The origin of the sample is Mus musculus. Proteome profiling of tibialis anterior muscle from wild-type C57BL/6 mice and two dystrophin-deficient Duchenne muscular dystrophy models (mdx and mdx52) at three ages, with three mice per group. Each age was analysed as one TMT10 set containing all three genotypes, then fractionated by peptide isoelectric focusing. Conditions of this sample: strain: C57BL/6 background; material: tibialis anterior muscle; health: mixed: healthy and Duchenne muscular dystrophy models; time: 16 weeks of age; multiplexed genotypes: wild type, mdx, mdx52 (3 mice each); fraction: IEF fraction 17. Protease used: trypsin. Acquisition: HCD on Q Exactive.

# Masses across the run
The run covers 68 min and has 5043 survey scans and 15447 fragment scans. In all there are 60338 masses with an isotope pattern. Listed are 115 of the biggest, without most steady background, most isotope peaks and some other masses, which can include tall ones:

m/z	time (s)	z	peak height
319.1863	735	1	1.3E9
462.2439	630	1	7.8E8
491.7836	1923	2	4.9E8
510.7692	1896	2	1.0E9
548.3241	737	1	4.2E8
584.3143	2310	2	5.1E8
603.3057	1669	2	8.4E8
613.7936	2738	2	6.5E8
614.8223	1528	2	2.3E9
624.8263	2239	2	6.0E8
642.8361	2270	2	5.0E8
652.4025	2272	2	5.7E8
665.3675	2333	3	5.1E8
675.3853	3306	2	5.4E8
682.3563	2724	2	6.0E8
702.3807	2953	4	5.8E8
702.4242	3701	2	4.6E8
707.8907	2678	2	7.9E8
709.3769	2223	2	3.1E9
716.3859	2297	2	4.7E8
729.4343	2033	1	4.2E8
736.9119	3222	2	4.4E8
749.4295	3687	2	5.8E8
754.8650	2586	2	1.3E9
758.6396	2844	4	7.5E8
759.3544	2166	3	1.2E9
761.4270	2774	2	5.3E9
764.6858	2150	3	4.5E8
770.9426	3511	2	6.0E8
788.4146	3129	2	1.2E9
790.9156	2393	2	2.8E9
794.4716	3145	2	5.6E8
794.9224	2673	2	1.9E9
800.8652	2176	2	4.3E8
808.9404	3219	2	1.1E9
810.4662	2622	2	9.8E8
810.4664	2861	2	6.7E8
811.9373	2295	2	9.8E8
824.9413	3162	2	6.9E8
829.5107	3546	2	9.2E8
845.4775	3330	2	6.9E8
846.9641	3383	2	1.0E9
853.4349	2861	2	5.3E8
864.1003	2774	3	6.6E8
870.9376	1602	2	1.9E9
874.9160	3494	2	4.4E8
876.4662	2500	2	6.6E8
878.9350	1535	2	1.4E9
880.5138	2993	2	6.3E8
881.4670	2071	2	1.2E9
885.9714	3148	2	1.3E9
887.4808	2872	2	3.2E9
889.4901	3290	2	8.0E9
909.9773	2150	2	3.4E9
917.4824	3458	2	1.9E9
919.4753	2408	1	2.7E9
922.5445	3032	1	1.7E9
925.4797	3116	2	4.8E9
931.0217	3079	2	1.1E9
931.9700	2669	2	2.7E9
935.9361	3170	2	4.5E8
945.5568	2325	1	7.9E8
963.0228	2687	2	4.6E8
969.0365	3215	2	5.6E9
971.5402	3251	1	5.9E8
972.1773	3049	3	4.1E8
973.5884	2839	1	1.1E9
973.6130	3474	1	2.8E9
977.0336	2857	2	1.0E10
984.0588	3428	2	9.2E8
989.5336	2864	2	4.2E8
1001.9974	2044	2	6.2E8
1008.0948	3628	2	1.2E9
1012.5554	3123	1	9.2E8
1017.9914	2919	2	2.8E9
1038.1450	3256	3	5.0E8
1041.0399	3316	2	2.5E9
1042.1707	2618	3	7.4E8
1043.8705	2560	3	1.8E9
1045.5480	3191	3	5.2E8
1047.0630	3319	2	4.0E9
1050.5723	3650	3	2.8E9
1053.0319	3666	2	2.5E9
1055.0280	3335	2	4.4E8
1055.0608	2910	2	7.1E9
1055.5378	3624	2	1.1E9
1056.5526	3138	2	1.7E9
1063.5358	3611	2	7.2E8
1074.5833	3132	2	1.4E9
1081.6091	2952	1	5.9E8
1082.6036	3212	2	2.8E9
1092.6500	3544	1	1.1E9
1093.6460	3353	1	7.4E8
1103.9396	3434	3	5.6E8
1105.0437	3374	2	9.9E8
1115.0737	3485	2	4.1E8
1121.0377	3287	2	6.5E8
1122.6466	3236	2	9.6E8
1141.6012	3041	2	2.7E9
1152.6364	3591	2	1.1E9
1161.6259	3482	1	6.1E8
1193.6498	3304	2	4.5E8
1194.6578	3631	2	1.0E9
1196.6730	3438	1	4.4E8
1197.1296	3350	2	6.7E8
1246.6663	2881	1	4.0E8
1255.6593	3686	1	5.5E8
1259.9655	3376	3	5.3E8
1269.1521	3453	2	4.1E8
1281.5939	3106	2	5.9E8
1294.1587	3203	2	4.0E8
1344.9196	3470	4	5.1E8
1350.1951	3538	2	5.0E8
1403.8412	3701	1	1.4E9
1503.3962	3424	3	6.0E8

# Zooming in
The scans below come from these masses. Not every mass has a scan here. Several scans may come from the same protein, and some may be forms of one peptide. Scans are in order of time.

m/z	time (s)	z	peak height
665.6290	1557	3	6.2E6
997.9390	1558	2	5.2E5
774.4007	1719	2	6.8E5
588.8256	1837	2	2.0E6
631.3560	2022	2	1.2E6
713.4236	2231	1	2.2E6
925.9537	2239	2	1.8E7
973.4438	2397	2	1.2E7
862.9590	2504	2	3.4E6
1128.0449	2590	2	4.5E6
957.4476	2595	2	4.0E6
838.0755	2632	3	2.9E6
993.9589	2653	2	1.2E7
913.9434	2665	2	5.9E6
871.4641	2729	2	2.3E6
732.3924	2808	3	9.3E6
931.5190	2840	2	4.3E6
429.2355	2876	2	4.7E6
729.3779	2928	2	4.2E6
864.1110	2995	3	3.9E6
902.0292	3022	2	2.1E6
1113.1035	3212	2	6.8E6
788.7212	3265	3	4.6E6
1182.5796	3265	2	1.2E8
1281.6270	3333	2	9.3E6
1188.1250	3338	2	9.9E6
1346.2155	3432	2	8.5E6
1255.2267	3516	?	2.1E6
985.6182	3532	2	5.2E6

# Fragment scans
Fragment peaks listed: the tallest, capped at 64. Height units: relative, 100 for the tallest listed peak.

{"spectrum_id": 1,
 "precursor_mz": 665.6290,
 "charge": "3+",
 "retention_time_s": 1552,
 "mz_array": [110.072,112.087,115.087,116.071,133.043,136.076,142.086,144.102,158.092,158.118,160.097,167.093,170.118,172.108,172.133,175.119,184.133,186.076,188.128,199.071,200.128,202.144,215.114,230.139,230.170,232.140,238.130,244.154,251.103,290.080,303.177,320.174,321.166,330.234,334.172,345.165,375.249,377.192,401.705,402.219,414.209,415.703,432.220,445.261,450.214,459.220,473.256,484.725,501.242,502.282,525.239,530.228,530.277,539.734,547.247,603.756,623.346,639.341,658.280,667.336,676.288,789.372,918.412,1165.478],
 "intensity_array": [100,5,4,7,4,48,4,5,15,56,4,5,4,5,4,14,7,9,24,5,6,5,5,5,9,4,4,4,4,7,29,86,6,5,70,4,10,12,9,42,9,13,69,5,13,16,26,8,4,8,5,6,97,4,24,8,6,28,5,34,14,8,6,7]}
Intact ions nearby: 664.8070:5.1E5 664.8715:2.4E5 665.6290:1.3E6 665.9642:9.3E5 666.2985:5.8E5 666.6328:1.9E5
Leading candidate: [+229.1629]-GDAGHYSC[+57.0215]EIEN[+0.9840]EAGR, probability 99%
Ions assigned:
110.072 imm H
112.087 imm R-NH3
133.043 imm C(cam)
136.076 imm Y
158.092 y1-NH3
175.119 y1
215.114 y2-NH3
230.170 intact tag
232.140 y2
251.103 internal YS
290.080 internal C[+57.0215]E
303.177 y3
334.172 b5++
402.219 b2
414.209 y4-H2O
415.703 b6++
432.220 y4
445.261 a3
450.214 b7-H2O++
459.220 b7++
473.256 b3
502.282 a4
530.277 b4
547.247 y5
603.756 b9++
639.341 a5
658.280 y6-H2O
667.336 b5
676.288 y6
789.372 y7
918.412 y8
1165.478 y10

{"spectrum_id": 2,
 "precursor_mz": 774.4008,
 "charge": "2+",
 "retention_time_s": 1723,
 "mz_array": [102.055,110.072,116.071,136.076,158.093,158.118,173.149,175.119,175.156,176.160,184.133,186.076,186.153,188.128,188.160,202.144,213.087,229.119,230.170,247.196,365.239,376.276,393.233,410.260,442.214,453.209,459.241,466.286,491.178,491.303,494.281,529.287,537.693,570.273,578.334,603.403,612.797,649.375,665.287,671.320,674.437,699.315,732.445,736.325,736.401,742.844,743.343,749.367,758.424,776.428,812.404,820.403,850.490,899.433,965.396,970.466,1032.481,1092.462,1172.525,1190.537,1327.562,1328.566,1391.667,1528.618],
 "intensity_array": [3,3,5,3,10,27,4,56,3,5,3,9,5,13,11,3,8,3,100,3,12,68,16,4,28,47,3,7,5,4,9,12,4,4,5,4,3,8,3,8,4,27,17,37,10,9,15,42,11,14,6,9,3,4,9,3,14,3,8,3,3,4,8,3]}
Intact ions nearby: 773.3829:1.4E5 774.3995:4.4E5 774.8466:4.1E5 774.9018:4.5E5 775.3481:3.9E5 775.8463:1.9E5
Leading candidate: [+229.1629]-D[-18.0106]DQEISASDK[+229.1629], probability 45% or [+229.1629]-DD[-18.0106]QEISASDK[+229.1629], probability 45%
These differ only in where the modification sits.
Ions assigned (best match):
102.055 imm E
230.170 intact tag
376.276 y1
442.214 b2
491.303 y2
570.273 b3
578.334 y3
649.375 y4
671.320 a4
699.315 b4
736.401 y5
812.404 b5
899.433 b6
970.466 b7
1172.525 b9

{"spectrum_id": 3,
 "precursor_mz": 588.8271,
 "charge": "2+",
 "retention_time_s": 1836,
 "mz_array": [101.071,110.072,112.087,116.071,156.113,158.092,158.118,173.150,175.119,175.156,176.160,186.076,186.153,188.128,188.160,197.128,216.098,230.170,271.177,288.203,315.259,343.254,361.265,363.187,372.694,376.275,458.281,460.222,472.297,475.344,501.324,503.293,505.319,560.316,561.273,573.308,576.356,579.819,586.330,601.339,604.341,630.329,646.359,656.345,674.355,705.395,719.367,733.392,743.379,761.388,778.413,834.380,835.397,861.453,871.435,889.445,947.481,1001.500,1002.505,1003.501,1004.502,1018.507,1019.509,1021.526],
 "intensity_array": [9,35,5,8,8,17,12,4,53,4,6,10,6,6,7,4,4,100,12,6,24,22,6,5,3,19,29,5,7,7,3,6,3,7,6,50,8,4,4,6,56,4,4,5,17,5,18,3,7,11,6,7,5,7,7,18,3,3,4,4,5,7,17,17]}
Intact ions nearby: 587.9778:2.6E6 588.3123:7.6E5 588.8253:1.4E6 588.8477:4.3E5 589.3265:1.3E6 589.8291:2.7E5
Leading candidate: [+229.1629]-IDDTSQIR, probability 98%
Ions assigned:
101.071 imm Q
112.087 imm R-NH3
158.092 y1-NH3
175.119 y1
216.098 internal SQ
230.170 intact tag
271.177 y2-NH3
288.203 y2
315.259 a1
343.254 b1
458.281 b2
503.293 y4
573.308 b3
579.819 precursor-H2O++
586.330 y5-H2O
604.341 y5
646.359 a4
656.345 b4-H2O
674.355 b4
719.367 y6
733.392 a5
743.379 b5-H2O
761.388 b5
861.453 a6
871.435 b6-H2O
889.445 b6

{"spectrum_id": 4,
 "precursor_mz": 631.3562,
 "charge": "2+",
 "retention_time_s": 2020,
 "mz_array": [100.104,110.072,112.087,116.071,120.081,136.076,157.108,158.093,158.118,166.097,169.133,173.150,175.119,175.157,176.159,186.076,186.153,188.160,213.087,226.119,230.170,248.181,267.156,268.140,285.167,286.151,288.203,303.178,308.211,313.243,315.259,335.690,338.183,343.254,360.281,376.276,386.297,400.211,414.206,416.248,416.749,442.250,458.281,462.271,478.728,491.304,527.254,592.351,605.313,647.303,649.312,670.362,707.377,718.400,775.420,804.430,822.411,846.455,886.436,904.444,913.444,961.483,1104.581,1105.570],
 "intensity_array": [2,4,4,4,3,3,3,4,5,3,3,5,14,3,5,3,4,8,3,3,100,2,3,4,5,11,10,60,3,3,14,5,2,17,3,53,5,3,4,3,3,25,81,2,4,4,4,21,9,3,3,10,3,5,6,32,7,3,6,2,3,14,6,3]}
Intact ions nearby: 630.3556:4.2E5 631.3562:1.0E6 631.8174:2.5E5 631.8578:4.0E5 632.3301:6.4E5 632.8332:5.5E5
Leading candidate: [+229.1629]-LDPDTDK[+229.1629], probability 99%
Ions assigned:
230.170 intact tag
315.259 a1
343.254 b1
376.276 y1
458.281 b2
491.304 y2
592.351 y3
670.362 b4
707.377 y4
804.430 y5
886.436 b6
Looks chimeric with: [+229.1629]-PDYLGADQR, 2+, precursor 632.33. Ions: y1 175.119, y2 303.178, b2 442.250, b3 605.313, b4 718.400, b5 775.420, y7 822.411, b6 846.455, b7 961.483

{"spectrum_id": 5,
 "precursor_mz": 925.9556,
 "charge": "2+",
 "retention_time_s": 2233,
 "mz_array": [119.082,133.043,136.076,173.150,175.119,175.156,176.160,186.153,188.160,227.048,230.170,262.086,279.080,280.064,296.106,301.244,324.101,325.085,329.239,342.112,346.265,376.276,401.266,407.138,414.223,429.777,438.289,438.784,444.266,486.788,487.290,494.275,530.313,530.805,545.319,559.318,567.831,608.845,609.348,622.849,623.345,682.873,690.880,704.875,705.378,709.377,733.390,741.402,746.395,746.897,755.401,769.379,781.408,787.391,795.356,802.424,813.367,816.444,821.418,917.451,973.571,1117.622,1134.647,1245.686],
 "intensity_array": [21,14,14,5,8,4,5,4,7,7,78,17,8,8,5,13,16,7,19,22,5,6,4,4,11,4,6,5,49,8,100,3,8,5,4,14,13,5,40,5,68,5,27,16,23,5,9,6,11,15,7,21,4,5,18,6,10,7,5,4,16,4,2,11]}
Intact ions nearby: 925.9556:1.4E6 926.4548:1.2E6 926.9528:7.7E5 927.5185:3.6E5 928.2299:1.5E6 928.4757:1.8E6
Leading candidate: [+229.1629]-VDK[+229.1629]GDSGQYTC[+57.0215]Y, probability 99%
Ions assigned:
133.043 imm C(cam)
136.076 imm Y
230.170 intact tag
301.244 a1
324.101 y2-H2O
329.239 b1
342.112 y2
444.266 b2
530.313 internal DK[+229.1629]G
530.805 b6++
559.318 b7++
623.345 b8++
704.875 b9++
705.378 b9++ 13C
746.395 b10-H2O++
746.897 b10-H2O++ 13C
755.401 b10++
973.571 b5
1117.622 b7
1245.686 b8

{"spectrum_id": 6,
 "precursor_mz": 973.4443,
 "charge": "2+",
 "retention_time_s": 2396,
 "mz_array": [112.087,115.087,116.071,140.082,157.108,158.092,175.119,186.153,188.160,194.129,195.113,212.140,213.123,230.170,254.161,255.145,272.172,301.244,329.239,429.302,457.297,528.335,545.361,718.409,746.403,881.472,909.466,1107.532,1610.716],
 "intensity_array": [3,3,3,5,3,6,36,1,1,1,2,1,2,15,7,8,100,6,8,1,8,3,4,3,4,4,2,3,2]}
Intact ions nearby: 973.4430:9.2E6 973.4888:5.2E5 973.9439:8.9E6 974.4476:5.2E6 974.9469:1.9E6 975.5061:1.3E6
Leading candidate: [+229.1629]-VQAW[+31.9898]YM[+15.9949]DESTADPR, probability 90%
Ions assigned:
112.087 imm R-NH3
157.108 y1-H2O
158.092 y1-NH3
175.119 y1
230.170 intact tag
254.161 y2-H2O
255.145 y2-NH3
272.172 y2
301.244 a1
329.239 b1
429.302 a2
457.297 b2
528.335 b3
718.409 a4
746.403 b4
881.472 a5
909.466 b5
1107.532 b7-CH4SO
1610.716 b12-CH4SO

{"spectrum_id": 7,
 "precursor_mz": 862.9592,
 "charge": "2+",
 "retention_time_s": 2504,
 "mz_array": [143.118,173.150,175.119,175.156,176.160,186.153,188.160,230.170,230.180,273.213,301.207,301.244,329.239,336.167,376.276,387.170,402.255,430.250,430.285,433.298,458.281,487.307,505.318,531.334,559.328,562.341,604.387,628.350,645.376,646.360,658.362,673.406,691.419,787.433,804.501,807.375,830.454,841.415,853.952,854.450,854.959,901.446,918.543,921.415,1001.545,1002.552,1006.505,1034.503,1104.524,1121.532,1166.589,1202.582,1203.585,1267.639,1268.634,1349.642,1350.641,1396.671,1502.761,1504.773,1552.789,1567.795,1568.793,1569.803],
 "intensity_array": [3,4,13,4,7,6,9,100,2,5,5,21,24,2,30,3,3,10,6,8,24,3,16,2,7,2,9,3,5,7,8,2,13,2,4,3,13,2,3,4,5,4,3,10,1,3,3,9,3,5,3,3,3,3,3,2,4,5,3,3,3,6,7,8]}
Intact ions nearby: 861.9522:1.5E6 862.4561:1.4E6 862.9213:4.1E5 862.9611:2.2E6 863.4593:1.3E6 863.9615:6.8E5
Leading candidate: [+229.1629]-VETSC[+57.0215]N[+0.9840]LSVEK[+229.1629], probability 98%
Ions assigned:
230.170 intact tag
301.244 a1
329.239 b1
376.276 y1
430.285 a2
458.281 b2
487.307 y2-H2O
505.318 y2
531.334 a3
559.328 b3
604.387 y3
628.350 b4-H2O
646.360 b4
673.406 y4-H2O
691.419 y4
804.501 y5
853.952 precursor-H2O++
854.450 precursor-NH3++
854.959 precursor-NH3++ 13C
921.415 b6
1006.505 a7
1034.503 b7
1121.532 b8
1166.589 y8
1202.582 b9-H2O
1203.585 b9-NH3
1267.639 y9
1268.634 y9 13C
1349.642 b10
1396.671 y10

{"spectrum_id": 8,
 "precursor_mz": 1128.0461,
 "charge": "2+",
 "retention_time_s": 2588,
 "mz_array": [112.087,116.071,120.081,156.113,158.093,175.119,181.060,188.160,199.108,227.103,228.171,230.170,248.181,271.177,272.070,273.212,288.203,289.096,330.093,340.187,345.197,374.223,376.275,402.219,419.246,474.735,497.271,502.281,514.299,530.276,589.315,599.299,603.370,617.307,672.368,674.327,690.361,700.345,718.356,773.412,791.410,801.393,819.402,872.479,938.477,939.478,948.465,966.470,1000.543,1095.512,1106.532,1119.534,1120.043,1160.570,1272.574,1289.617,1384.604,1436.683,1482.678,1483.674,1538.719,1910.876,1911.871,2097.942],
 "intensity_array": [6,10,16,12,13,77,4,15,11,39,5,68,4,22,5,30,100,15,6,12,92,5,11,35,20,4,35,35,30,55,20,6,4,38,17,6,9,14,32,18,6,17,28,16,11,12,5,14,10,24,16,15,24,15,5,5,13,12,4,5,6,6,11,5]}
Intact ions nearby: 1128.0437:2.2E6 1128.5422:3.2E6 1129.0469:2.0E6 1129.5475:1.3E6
Leading candidate: [+229.1629]-N[+0.9840]GQSTTFEC[+57.0215]QVTGTPEIR, probability 99%
Ions assigned:
112.087 imm R-NH3
120.081 imm F
158.093 y1-NH3
175.119 y1
199.108 internal TP
227.103 internal PE
230.170 intact tag
271.177 y2-NH3
288.203 y2
289.096 internal C[+57.0215]Q
340.187 internal PEI
345.197 b1
374.223 a2
402.219 b2
497.271 y4-NH3
502.281 a3
514.299 y4
530.276 b3
589.315 a4
599.299 b4-H2O
617.307 b4
672.368 y6
690.361 a5
700.345 b5-H2O
718.356 b5
773.412 y7
791.410 a6
801.393 b6-H2O
819.402 b6
872.479 y8
938.477 a7
939.478 a7 13C
948.465 b7-H2O
966.470 b7
1000.543 y9
1095.512 b8
1119.534 precursor-NH3++
1120.043 precursor-NH3++ 13C
1160.570 y10
1289.617 y11
1436.683 y12
1482.678 b11
1483.674 b11 13C
1910.876 y17
1911.871 y17 13C

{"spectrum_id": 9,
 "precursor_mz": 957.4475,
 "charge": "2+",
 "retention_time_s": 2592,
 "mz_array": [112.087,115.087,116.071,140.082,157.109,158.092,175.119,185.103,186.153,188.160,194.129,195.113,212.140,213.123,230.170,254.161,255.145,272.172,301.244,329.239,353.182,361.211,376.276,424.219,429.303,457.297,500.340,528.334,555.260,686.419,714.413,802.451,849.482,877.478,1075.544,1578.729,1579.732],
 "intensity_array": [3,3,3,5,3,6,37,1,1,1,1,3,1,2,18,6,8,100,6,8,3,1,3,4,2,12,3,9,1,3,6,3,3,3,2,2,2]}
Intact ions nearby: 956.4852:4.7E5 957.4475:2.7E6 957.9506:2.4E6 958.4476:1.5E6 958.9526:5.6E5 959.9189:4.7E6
Relative to scan 6, this peptide measures about 31.99 Da lighter. Recurring here: that scan's b1, b2, b3, y1 and y2. Moved by the same mass: that scan's b4 to 714.413, b5 to 877.478.
Leading candidate: [+229.1629]-VQAWYM[+15.9949]DESTADPR, probability 99%
Ions assigned:
112.087 imm R-NH3
157.109 y1-H2O
158.092 y1-NH3
175.119 y1
230.170 intact tag
254.161 y2-H2O
255.145 y2-NH3
272.172 y2
301.244 a1
329.239 b1
429.303 a2
457.297 b2
500.340 a3
528.334 b3
686.419 a4
714.413 b4
849.482 a5
877.478 b5
1075.544 b7-CH4SO
1578.729 b12-CH4SO
1579.732 b12-CH4SO 13C

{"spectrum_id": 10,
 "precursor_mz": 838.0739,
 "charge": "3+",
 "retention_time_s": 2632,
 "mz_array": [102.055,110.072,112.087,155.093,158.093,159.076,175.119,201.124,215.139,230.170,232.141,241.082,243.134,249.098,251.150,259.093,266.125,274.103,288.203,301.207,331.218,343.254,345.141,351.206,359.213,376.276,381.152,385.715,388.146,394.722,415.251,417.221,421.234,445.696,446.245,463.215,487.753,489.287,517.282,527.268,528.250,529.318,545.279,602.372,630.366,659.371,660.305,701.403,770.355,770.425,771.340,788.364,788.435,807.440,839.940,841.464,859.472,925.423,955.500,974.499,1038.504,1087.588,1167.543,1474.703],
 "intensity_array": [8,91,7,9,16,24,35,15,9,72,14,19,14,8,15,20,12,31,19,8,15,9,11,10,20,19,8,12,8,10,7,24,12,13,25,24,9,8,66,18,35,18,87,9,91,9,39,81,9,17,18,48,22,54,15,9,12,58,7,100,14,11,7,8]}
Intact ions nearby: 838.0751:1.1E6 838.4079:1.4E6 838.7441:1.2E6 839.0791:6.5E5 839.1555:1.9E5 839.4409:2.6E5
Leading candidate: [+229.1629]-ESALASADLEEELHQDQGQGR, probability 99%
Ions assigned:
102.055 imm E
110.072 imm H
112.087 imm R-NH3
158.093 y1-NH3
159.076 internal SA
175.119 y1
215.139 internal LE-CO
230.170 intact tag
232.141 y2
241.082 internal EE-H2O
243.134 internal LE
251.150 internal LH
259.093 internal EE
266.125 internal HQ
274.103 internal SAD
331.218 a1
345.141 internal ASAD
359.213 b1
381.152 internal HQD
417.221 y4
446.245 b2
463.215 y8++
489.287 a3
517.282 b3
528.250 y5-NH3
545.279 y5
602.372 a4
630.366 b4
660.305 y6
701.403 b5
770.355 y7-H2O
770.425 b6-H2O
771.340 y7-NH3
788.364 y7
788.435 b6
841.464 b7-H2O
859.472 b7
925.423 y8
974.499 b8
1038.504 y9
1087.588 b9
1167.543 y10
1474.703 b12

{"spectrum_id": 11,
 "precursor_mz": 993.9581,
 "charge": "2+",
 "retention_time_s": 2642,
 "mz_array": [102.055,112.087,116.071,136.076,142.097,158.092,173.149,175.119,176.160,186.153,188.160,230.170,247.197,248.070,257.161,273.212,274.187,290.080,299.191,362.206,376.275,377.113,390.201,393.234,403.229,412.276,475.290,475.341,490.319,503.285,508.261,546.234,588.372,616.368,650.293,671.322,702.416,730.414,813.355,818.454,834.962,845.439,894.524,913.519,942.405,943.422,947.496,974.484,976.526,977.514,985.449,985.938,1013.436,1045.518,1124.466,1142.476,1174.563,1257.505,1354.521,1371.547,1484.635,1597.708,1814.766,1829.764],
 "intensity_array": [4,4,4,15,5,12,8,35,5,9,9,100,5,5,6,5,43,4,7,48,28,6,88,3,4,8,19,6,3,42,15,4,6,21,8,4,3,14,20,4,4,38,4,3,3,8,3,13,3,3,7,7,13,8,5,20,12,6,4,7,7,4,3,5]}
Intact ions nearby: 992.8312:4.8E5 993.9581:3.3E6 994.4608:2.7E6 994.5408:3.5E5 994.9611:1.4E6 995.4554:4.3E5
Leading candidate: [+229.1629]-C[+57.0215]LLNDEAEYSC[+57.0215]EVR, probability 99%
Ions assigned:
102.055 imm E
112.087 imm R-NH3
136.076 imm Y
158.092 y1-NH3
175.119 y1
230.170 intact tag
248.070 internal SC[+57.0215]
257.161 y2-NH3
274.187 y2
290.080 internal C[+57.0215]E
362.206 a1
377.113 internal SC[+57.0215]E
390.201 b1
403.229 y3
475.290 a2
503.285 b2
546.234 y4-NH3
588.372 a3
616.368 b3
650.293 y5
702.416 a4
730.414 b4
813.355 y6
845.439 b5
942.405 y7
974.484 b6
985.449 precursor-NH3++
1013.436 y8
1045.518 b7
1124.466 y9-H2O
1142.476 y9
1174.563 b8
1257.505 y10
1354.521 y11-NH3
1371.547 y11
1484.635 y12
1597.708 y13

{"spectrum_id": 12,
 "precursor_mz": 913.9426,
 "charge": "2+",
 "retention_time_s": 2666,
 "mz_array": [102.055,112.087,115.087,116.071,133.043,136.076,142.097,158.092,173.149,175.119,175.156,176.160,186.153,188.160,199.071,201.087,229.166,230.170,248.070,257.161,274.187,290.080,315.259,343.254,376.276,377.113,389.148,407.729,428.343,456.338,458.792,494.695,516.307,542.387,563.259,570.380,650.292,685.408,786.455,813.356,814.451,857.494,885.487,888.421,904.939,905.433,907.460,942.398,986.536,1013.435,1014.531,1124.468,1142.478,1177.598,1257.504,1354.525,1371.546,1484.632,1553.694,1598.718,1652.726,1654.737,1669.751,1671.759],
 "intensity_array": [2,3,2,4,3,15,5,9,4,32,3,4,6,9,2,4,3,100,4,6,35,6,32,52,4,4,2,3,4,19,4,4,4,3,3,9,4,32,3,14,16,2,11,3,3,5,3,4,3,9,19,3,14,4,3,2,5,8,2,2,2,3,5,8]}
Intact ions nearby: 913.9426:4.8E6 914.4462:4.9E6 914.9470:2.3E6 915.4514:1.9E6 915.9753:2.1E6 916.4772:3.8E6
Compared with scan 11, this peptide measures about 160.03 Da lighter. Recurring here: that scan's y5, y6, y7, y8, y9, y10, y11 and y12. Moved by the same mass: that scan's b2 to 343.254 (b1 here), b3 to 456.338 (b2 here), b4 to 570.380 (b3 here), b5 to 685.408 (b4 here), b6 to 814.451 (b5 here).
Leading candidate: [+229.1629]-LLNDEAEYSC[+57.0215]EVR, probability 99%
Ions assigned:
102.055 imm E
112.087 imm R-NH3
133.043 imm C(cam)
136.076 imm Y
158.092 y1-NH3
175.119 y1
201.087 internal EA
230.170 intact tag
248.070 internal SC[+57.0215]
257.161 y2-NH3
274.187 y2
290.080 internal C[+57.0215]E
315.259 a1
343.254 b1
377.113 internal SC[+57.0215]E
389.148 internal C[+57.0215]EV
428.343 a2
456.338 b2
542.387 a3
563.259 y4
570.380 b3
650.292 y5
685.408 b4
786.455 a5
813.356 y6
814.451 b5
857.494 a6
885.487 b6
904.939 precursor-H2O++
905.433 precursor-NH3++
942.398 y7
986.536 a7
1013.435 y8
1014.531 b7
1124.468 y9-H2O
1142.478 y9
1177.598 b8
1257.504 y10
1354.525 y11-NH3
1371.546 y11
1484.632 y12
1553.694 b11

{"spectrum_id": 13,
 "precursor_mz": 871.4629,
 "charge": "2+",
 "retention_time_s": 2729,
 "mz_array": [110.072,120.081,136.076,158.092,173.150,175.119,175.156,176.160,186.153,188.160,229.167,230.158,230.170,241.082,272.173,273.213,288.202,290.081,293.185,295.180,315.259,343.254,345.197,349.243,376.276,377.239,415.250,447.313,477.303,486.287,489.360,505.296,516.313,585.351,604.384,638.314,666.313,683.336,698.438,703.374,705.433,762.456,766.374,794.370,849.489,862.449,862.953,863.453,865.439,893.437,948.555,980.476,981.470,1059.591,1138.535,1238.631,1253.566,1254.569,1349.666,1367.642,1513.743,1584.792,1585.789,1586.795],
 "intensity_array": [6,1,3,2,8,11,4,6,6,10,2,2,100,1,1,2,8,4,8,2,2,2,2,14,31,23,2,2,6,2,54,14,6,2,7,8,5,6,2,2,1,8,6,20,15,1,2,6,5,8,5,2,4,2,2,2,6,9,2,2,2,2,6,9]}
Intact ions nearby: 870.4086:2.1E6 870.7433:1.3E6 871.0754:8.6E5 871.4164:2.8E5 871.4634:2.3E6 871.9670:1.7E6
Leading candidate: [+229.1629]-FQC[+57.0215]Q[+0.9840]VSGTDLK[+229.1629], probability 80% or [+229.1629]-FQ[+0.9840]C[+57.0215]QVSGTDLK[+229.1629], probability 20%
These differ only in where the modification sits.
Ions assigned (best match):
120.081 imm F
230.170 intact tag
290.081 internal C[+57.0215]Q[+0.9840]
349.243 a1
376.276 y1
377.239 b1
477.303 a2
489.360 y2
505.296 b2
604.384 y3
705.433 y4
762.456 y5
766.374 a4
794.370 b4
849.489 y6
862.953 precursor-NH3++
865.439 a5
893.437 b5
948.555 y7
980.476 b6
1059.591 y8-H2O
1138.535 b8
1253.566 b9
1254.569 b9 13C

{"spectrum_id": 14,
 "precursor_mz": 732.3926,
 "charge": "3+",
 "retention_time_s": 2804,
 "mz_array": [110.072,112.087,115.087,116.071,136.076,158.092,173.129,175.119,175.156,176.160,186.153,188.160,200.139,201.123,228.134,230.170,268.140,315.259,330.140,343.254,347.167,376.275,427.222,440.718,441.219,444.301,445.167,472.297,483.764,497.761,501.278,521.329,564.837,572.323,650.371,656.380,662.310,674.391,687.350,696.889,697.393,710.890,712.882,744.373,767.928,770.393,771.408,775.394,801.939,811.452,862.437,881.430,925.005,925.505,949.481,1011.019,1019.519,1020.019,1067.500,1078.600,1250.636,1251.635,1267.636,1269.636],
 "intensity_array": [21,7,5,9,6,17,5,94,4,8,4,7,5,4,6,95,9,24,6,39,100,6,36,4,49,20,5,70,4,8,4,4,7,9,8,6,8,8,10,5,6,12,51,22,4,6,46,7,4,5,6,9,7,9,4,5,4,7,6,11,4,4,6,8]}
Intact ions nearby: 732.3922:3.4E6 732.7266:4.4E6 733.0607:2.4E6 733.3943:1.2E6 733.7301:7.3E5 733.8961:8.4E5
Leading candidate: [+229.1629]-LEPSN[+0.9840]K[+229.1629]YEISIDGDR, probability 99%
Ions assigned:
112.087 imm R-NH3
136.076 imm Y
158.092 y1-NH3
173.129 internal IS-CO
175.119 y1
201.123 internal IS
230.170 intact tag
315.259 a1
330.140 y3-NH3
343.254 b1
347.167 y3
444.301 a2
445.167 y4-NH3
472.297 b2
521.329 internal K[+229.1629]Y
564.837 b6++
650.371 internal K[+229.1629]YE
656.380 b4
662.310 y6
710.890 b8++
712.882 y10++
770.393 y11++
771.408 b5
775.394 y7
801.939 b10-H2O++
862.437 y13++
925.005 b12++
925.505 b12++ 13C
949.481 internal PSN[+0.9840]K[+229.1629]YE
1011.019 b14++
1067.500 y9

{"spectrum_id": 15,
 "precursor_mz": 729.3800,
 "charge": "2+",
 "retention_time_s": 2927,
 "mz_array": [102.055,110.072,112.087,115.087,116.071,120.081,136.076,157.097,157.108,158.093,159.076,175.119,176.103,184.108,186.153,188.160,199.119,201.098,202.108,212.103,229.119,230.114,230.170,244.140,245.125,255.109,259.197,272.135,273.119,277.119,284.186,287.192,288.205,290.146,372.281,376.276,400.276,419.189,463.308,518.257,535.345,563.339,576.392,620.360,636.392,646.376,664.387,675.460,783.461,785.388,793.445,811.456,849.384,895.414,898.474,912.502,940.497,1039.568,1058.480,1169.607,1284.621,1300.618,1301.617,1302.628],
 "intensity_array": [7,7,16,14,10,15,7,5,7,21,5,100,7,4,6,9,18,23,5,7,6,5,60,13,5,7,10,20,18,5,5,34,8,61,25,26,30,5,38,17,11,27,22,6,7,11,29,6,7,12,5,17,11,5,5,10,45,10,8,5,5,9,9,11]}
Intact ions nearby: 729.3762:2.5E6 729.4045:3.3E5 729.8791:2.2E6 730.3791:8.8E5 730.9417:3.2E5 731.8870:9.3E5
Leading candidate: [+229.1629]-GLYTFEVEN[+0.9840]R, probability 99%
Ions assigned:
102.055 imm E
112.087 imm R-NH3
120.081 imm F
136.076 imm Y
157.108 y1-H2O
158.093 y1-NH3
175.119 y1
229.119 internal EV
230.170 intact tag
259.197 a1
272.135 y2-H2O
273.119 y2-NH3
277.119 internal FE
287.192 b1
290.146 y2
372.281 a2
400.276 b2
419.189 y3
518.257 y4
535.345 a3
563.339 b3
636.392 a4
646.376 b4-H2O
664.387 b4
783.461 a5
793.445 b5-H2O
811.456 b5
895.414 y7
912.502 a6
940.497 b6
1039.568 b7
1058.480 y8

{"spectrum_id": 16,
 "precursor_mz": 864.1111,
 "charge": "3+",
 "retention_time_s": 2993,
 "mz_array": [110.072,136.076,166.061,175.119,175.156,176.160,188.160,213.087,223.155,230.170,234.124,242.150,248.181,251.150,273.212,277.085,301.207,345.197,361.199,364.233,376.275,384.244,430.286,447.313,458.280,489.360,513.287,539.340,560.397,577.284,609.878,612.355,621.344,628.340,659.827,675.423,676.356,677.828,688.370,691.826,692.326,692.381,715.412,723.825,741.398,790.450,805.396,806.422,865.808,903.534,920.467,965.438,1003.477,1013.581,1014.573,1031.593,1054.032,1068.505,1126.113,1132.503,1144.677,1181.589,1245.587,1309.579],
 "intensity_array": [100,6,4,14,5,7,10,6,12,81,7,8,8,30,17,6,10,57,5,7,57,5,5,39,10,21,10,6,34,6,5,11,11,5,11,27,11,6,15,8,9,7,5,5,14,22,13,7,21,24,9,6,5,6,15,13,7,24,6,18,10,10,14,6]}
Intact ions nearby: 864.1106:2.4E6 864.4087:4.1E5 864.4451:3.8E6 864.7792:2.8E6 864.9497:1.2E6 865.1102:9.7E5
Leading candidate: [+229.1629]-AM[+15.9949]EVEM[+15.9949]EDLHLQIDDIAK[+229.1629], probability 99%
Ions assigned:
110.072 imm H
223.155 internal LH-CO
230.170 intact tag
242.150 internal LQ
251.150 internal LH
273.212 a1
277.085 internal M[+15.9949]E
301.207 b1
364.233 internal LHL
376.275 y1
384.244 b2-CH4SO
430.286 y2-NH3
447.313 y2
513.287 b3-CH4SO
560.397 y3
577.284 b3
612.355 b4-CH4SO
675.423 y4
676.356 b4
723.825 b10++
741.398 b5-CH4SO
790.450 y5
805.396 b5
903.534 y6
1013.581 y7-H2O
1014.573 y7-NH3
1031.593 y7
1132.503 b8-CH4SO
1144.677 y8
1245.587 b9-CH4SO
1309.579 b9

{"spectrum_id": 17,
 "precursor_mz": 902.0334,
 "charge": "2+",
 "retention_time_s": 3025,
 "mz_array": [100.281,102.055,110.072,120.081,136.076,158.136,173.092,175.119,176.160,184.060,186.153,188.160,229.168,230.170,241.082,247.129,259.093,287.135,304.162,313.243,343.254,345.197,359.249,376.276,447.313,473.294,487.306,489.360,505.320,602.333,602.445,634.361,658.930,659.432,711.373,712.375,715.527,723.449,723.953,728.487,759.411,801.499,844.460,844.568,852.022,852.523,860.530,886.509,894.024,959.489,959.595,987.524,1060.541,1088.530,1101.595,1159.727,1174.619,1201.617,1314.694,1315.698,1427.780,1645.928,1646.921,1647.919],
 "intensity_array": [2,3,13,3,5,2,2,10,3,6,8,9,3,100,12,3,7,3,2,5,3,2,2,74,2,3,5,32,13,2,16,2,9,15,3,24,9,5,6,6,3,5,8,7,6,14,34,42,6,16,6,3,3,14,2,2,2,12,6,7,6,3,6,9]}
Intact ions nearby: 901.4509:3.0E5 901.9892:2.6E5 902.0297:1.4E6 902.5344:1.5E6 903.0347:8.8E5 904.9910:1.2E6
Leading candidate: [+229.1629]-TGVEK[+100.0160]DEIILK[+229.1629], probability 90%
Ions assigned:
102.055 imm E
230.170 intact tag
359.249 y1-NH3
376.276 y1
487.306 b3
489.360 y2
602.445 y3
715.527 y4
844.460 b5
844.568 y5
959.489 b6
959.595 y6
1060.541 a7
1088.530 b7
1201.617 b8
1314.694 b9
1315.698 b9 13C
1427.780 b10

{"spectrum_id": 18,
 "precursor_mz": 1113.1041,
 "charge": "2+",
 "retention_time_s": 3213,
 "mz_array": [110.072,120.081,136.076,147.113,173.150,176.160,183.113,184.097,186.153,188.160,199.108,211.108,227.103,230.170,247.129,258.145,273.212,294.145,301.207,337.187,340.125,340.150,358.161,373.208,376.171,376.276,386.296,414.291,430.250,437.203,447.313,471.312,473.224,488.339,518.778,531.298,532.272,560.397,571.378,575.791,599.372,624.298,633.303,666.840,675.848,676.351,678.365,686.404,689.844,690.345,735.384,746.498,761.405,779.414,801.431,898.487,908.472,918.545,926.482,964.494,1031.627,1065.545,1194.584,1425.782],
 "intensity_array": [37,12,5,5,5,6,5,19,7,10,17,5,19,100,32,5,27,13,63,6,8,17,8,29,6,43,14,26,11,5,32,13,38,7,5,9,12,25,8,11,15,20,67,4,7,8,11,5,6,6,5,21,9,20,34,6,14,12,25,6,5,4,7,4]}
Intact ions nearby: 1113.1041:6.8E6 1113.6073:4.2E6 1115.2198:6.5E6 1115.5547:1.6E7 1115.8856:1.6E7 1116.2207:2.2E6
Leading candidate: [+229.1629]-AIGQSDYTEIGDSVLAK[+229.1629], probability 99%
Ions assigned:
136.076 imm Y
230.170 intact tag
273.212 a1
301.207 b1
376.276 y1
386.296 a2
414.291 b2
447.313 y2
471.312 b3
560.397 y3
571.378 a4
599.372 b4
686.404 b5
746.498 y5
761.405 y12-H2O++
801.431 b6
918.545 y7
964.494 b7
1031.627 y8
1065.545 b8
1194.584 b9

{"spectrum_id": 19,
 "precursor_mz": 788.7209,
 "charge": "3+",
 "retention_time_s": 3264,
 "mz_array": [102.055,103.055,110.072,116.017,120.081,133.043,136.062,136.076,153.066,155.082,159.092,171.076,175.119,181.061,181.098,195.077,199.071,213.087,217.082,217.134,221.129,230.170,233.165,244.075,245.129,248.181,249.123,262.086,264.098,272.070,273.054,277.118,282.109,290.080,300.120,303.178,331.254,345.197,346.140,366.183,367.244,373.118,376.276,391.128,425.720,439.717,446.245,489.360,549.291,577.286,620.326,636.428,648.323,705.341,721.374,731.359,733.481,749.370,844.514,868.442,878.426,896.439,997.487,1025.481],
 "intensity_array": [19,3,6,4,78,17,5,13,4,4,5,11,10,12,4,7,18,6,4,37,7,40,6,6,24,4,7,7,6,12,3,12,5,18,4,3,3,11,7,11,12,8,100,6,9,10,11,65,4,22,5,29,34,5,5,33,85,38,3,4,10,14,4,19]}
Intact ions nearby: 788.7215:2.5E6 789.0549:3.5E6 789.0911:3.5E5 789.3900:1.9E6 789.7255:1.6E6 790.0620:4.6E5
Leading candidate: [+229.1629]-DTMATFEC[+57.0215]ETSEPFIK[+229.1629], probability 99%
Ions assigned:
102.055 imm E
120.081 imm F
133.043 imm C(cam)
199.071 internal SE-H2O
217.082 internal SE
217.134 internal PF-CO
221.129 internal TF-CO
230.170 intact tag
245.129 internal PF
249.123 internal TF
262.086 internal EC[+57.0215]-CO
272.070 internal EC[+57.0215]-H2O
277.118 internal FE
290.080 internal EC[+57.0215]
345.197 b1
367.244 y4++
373.118 internal C[+57.0215]ET-H2O
376.276 y1
391.128 internal C[+57.0215]ET
446.245 b2
489.360 y2
549.291 a3
577.286 b3
620.326 a4
636.428 y3
648.323 b4
721.374 a5
731.359 b5-H2O
733.481 y4
749.370 b5
844.514 y5-H2O
868.442 a6
878.426 b6-H2O
896.439 b6
997.487 a7
1025.481 b7

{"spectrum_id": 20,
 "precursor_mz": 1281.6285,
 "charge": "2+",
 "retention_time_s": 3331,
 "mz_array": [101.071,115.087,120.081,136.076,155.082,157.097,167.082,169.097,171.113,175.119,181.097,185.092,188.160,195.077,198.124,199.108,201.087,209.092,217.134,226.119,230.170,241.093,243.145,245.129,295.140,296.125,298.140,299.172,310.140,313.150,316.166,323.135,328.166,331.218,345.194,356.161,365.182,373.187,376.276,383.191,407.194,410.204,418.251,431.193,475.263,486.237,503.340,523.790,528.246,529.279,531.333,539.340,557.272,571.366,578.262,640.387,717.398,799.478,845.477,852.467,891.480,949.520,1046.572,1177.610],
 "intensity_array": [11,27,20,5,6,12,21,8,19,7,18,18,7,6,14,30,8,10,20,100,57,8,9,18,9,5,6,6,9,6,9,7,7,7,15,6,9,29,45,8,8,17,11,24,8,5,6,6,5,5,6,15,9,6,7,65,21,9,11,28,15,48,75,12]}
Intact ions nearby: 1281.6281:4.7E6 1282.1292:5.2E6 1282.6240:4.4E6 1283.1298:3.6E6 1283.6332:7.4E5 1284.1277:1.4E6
Leading candidate: AEPTPSPQFPFADMPPPDTYK[+229.1629], probability 90%
Ions assigned:
101.071 imm Q
120.081 imm F
136.076 imm Y
201.087 b2
230.170 intact tag
295.140 internal SPQ-H2O
298.140 b3
310.140 internal PPD
313.150 internal SPQ
316.166 internal PFA
373.187 internal PQF
376.276 y1
383.191 internal PTPS
407.194 internal PPPD
410.204 internal PSPQ
431.193 internal PFAD
539.340 y2
557.272 internal PSPQF
640.387 y3
852.467 y5
949.520 y6
1046.572 y7
1177.610 y8

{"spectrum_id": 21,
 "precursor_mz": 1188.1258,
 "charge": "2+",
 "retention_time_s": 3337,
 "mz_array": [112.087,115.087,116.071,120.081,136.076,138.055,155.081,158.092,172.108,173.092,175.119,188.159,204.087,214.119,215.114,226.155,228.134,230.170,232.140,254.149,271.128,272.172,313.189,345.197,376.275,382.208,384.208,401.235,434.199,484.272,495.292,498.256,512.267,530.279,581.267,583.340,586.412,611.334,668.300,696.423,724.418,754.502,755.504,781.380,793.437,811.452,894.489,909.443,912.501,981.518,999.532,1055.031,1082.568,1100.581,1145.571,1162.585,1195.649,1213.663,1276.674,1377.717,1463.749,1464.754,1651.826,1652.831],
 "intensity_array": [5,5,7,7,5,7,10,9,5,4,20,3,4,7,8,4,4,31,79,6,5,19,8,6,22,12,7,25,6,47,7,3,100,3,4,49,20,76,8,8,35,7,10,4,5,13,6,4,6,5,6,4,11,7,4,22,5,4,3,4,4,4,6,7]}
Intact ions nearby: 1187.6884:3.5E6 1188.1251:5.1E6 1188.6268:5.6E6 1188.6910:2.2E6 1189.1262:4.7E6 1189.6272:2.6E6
Leading candidate: no reliable match

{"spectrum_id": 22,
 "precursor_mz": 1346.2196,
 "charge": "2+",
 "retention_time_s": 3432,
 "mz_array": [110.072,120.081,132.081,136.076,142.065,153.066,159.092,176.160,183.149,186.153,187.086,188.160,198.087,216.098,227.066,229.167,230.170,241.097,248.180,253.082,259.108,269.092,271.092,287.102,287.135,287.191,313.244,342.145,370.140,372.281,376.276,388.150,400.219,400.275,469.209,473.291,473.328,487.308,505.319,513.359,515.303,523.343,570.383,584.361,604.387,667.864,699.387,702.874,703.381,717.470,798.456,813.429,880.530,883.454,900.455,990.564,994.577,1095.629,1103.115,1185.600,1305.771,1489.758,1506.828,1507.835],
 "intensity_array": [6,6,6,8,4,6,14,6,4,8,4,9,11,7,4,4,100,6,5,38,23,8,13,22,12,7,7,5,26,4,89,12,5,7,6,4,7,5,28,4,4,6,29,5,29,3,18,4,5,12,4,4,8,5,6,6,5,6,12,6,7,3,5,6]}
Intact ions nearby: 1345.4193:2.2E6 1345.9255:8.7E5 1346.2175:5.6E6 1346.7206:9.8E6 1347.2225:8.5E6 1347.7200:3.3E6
Leading candidate: [+229.1629]-WTVPEK[+100.0160]DGGSPITNYIVEK[+229.1629], probability 80%
Ions assigned:
136.076 imm Y
159.092 imm W
230.170 intact tag
376.276 y1
487.308 y2-H2O
505.319 y2
604.387 y3
717.470 y4
880.530 y5
994.577 y6
1095.629 y7
1185.600 b7
1305.771 y9
1506.828 y12
1507.835 y12 13C

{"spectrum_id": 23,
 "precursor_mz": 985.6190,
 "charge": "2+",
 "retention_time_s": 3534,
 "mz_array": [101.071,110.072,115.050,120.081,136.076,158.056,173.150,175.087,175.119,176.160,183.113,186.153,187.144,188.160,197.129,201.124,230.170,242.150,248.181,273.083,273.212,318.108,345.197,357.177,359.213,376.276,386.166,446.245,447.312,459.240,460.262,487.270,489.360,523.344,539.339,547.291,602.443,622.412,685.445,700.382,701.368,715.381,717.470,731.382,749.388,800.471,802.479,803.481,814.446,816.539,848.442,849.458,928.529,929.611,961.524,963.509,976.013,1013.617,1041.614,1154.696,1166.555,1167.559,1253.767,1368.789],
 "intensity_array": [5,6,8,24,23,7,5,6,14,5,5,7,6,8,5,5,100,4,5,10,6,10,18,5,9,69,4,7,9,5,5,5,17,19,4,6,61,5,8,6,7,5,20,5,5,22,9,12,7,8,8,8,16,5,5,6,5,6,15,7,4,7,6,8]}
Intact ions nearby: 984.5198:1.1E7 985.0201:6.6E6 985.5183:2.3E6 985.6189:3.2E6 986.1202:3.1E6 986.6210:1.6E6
Leading candidate: [+42.0106]-ATLK[+229.1629]DQLIVDLLK[+229.1629], probability 99%
Ions assigned:
101.071 imm Q
230.170 intact tag
357.177 internal DQL
376.276 y1
489.360 y2
602.443 y3
685.445 b4
717.470 y4
800.471 b5
816.539 y5
928.529 b6
1013.617 a7
1041.614 b7
1154.696 b8
1253.767 b9
1368.789 b10

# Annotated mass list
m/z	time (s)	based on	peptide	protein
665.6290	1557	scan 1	[+229.1629]-GDAGHYSC[+57.0215]EIEN[+0.9840]EAGR	Ttn
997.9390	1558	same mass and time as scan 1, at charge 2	[+229.1629]-GDAGHYSC[+57.0215]EIEN[+0.9840]EAGR	Ttn
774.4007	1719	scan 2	[+229.1629]-D[-18.0106]DQEISASDK[+229.1629] (site uncertain)	Ttn
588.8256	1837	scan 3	[+229.1629]-IDDTSQIR	Ttn
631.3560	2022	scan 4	[+229.1629]-LDPDTDK[+229.1629]	Ttn
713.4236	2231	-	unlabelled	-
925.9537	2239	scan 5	[+229.1629]-VDK[+229.1629]GDSGQYTC[+57.0215]Y	Ttn
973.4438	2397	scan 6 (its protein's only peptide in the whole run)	[+229.1629]-VQAW[+31.9898]YM[+15.9949]DESTADPR	Adi1 (rests on one peptide)
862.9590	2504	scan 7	[+229.1629]-VETSC[+57.0215]N[+0.9840]LSVEK[+229.1629]	Ttn
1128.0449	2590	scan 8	[+229.1629]-N[+0.9840]GQSTTFEC[+57.0215]QVTGTPEIR	Ttn
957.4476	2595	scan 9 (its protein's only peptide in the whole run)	[+229.1629]-VQAWYM[+15.9949]DESTADPR	Adi1 (rests on one peptide)
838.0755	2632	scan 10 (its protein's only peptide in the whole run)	[+229.1629]-ESALASADLEEELHQDQGQGR	Rbm34 (rests on one peptide)
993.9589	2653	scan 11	[+229.1629]-C[+57.0215]LLNDEAEYSC[+57.0215]EVR	Ttn
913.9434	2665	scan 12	[+229.1629]-LLNDEAEYSC[+57.0215]EVR	Ttn
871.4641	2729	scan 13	[+229.1629]-FQC[+57.0215]Q[+0.9840]VSGTDLK[+229.1629] (site uncertain)	Ttn
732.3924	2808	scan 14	[+229.1629]-LEPSN[+0.9840]K[+229.1629]YEISIDGDR	Ttn
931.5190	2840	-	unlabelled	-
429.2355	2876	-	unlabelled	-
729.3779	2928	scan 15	[+229.1629]-GLYTFEVEN[+0.9840]R	Ttn
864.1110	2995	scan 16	[+229.1629]-AM[+15.9949]EVEM[+15.9949]EDLHLQIDDIAK[+229.1629]	Myo18a
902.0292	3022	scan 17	[+229.1629]-TGVEK[+100.0160]DEIILK[+229.1629]	Ttn
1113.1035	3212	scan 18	[+229.1629]-AIGQSDYTEIGDSVLAK[+229.1629]	Ttn
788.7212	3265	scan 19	[+229.1629]-DTMATFEC[+57.0215]ETSEPFIK[+229.1629]	Ttn
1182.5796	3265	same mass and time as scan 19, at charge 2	[+229.1629]-DTMATFEC[+57.0215]ETSEPFIK[+229.1629]	Ttn
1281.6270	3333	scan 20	AEPTPSPQFPFADMPPPDTYK[+229.1629]	Ttn
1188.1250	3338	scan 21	unlabelled	-
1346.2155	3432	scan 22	[+229.1629]-WTVPEK[+100.0160]DGGSPITNYIVEK[+229.1629] (uncertain)	Ttn, if the peptide is right
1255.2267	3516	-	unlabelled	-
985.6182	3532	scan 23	[+42.0106]-ATLK[+229.1629]DQLIVDLLK[+229.1629]	Ldha (or a close relative)

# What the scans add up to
- Scans 1, 2, 3, 4, 5, 7, 8, 11, 12, 13, 14, 15, 17, 18, 19 and 20: 16 peptides of Titin (Ttn, A2ASS6). These scans cover residues 874-894, 2195-2210, 2528-2538, 3370-3380, 5599-5608, 5763-5780, 6939-6954, 7601-7610, 9103-9114, 9585-9599, 13462-13472, 13781-13788, 14224-14237, 15711-15717 and 15951-15967 of its 35213 residues. Scan 22 may belong here too.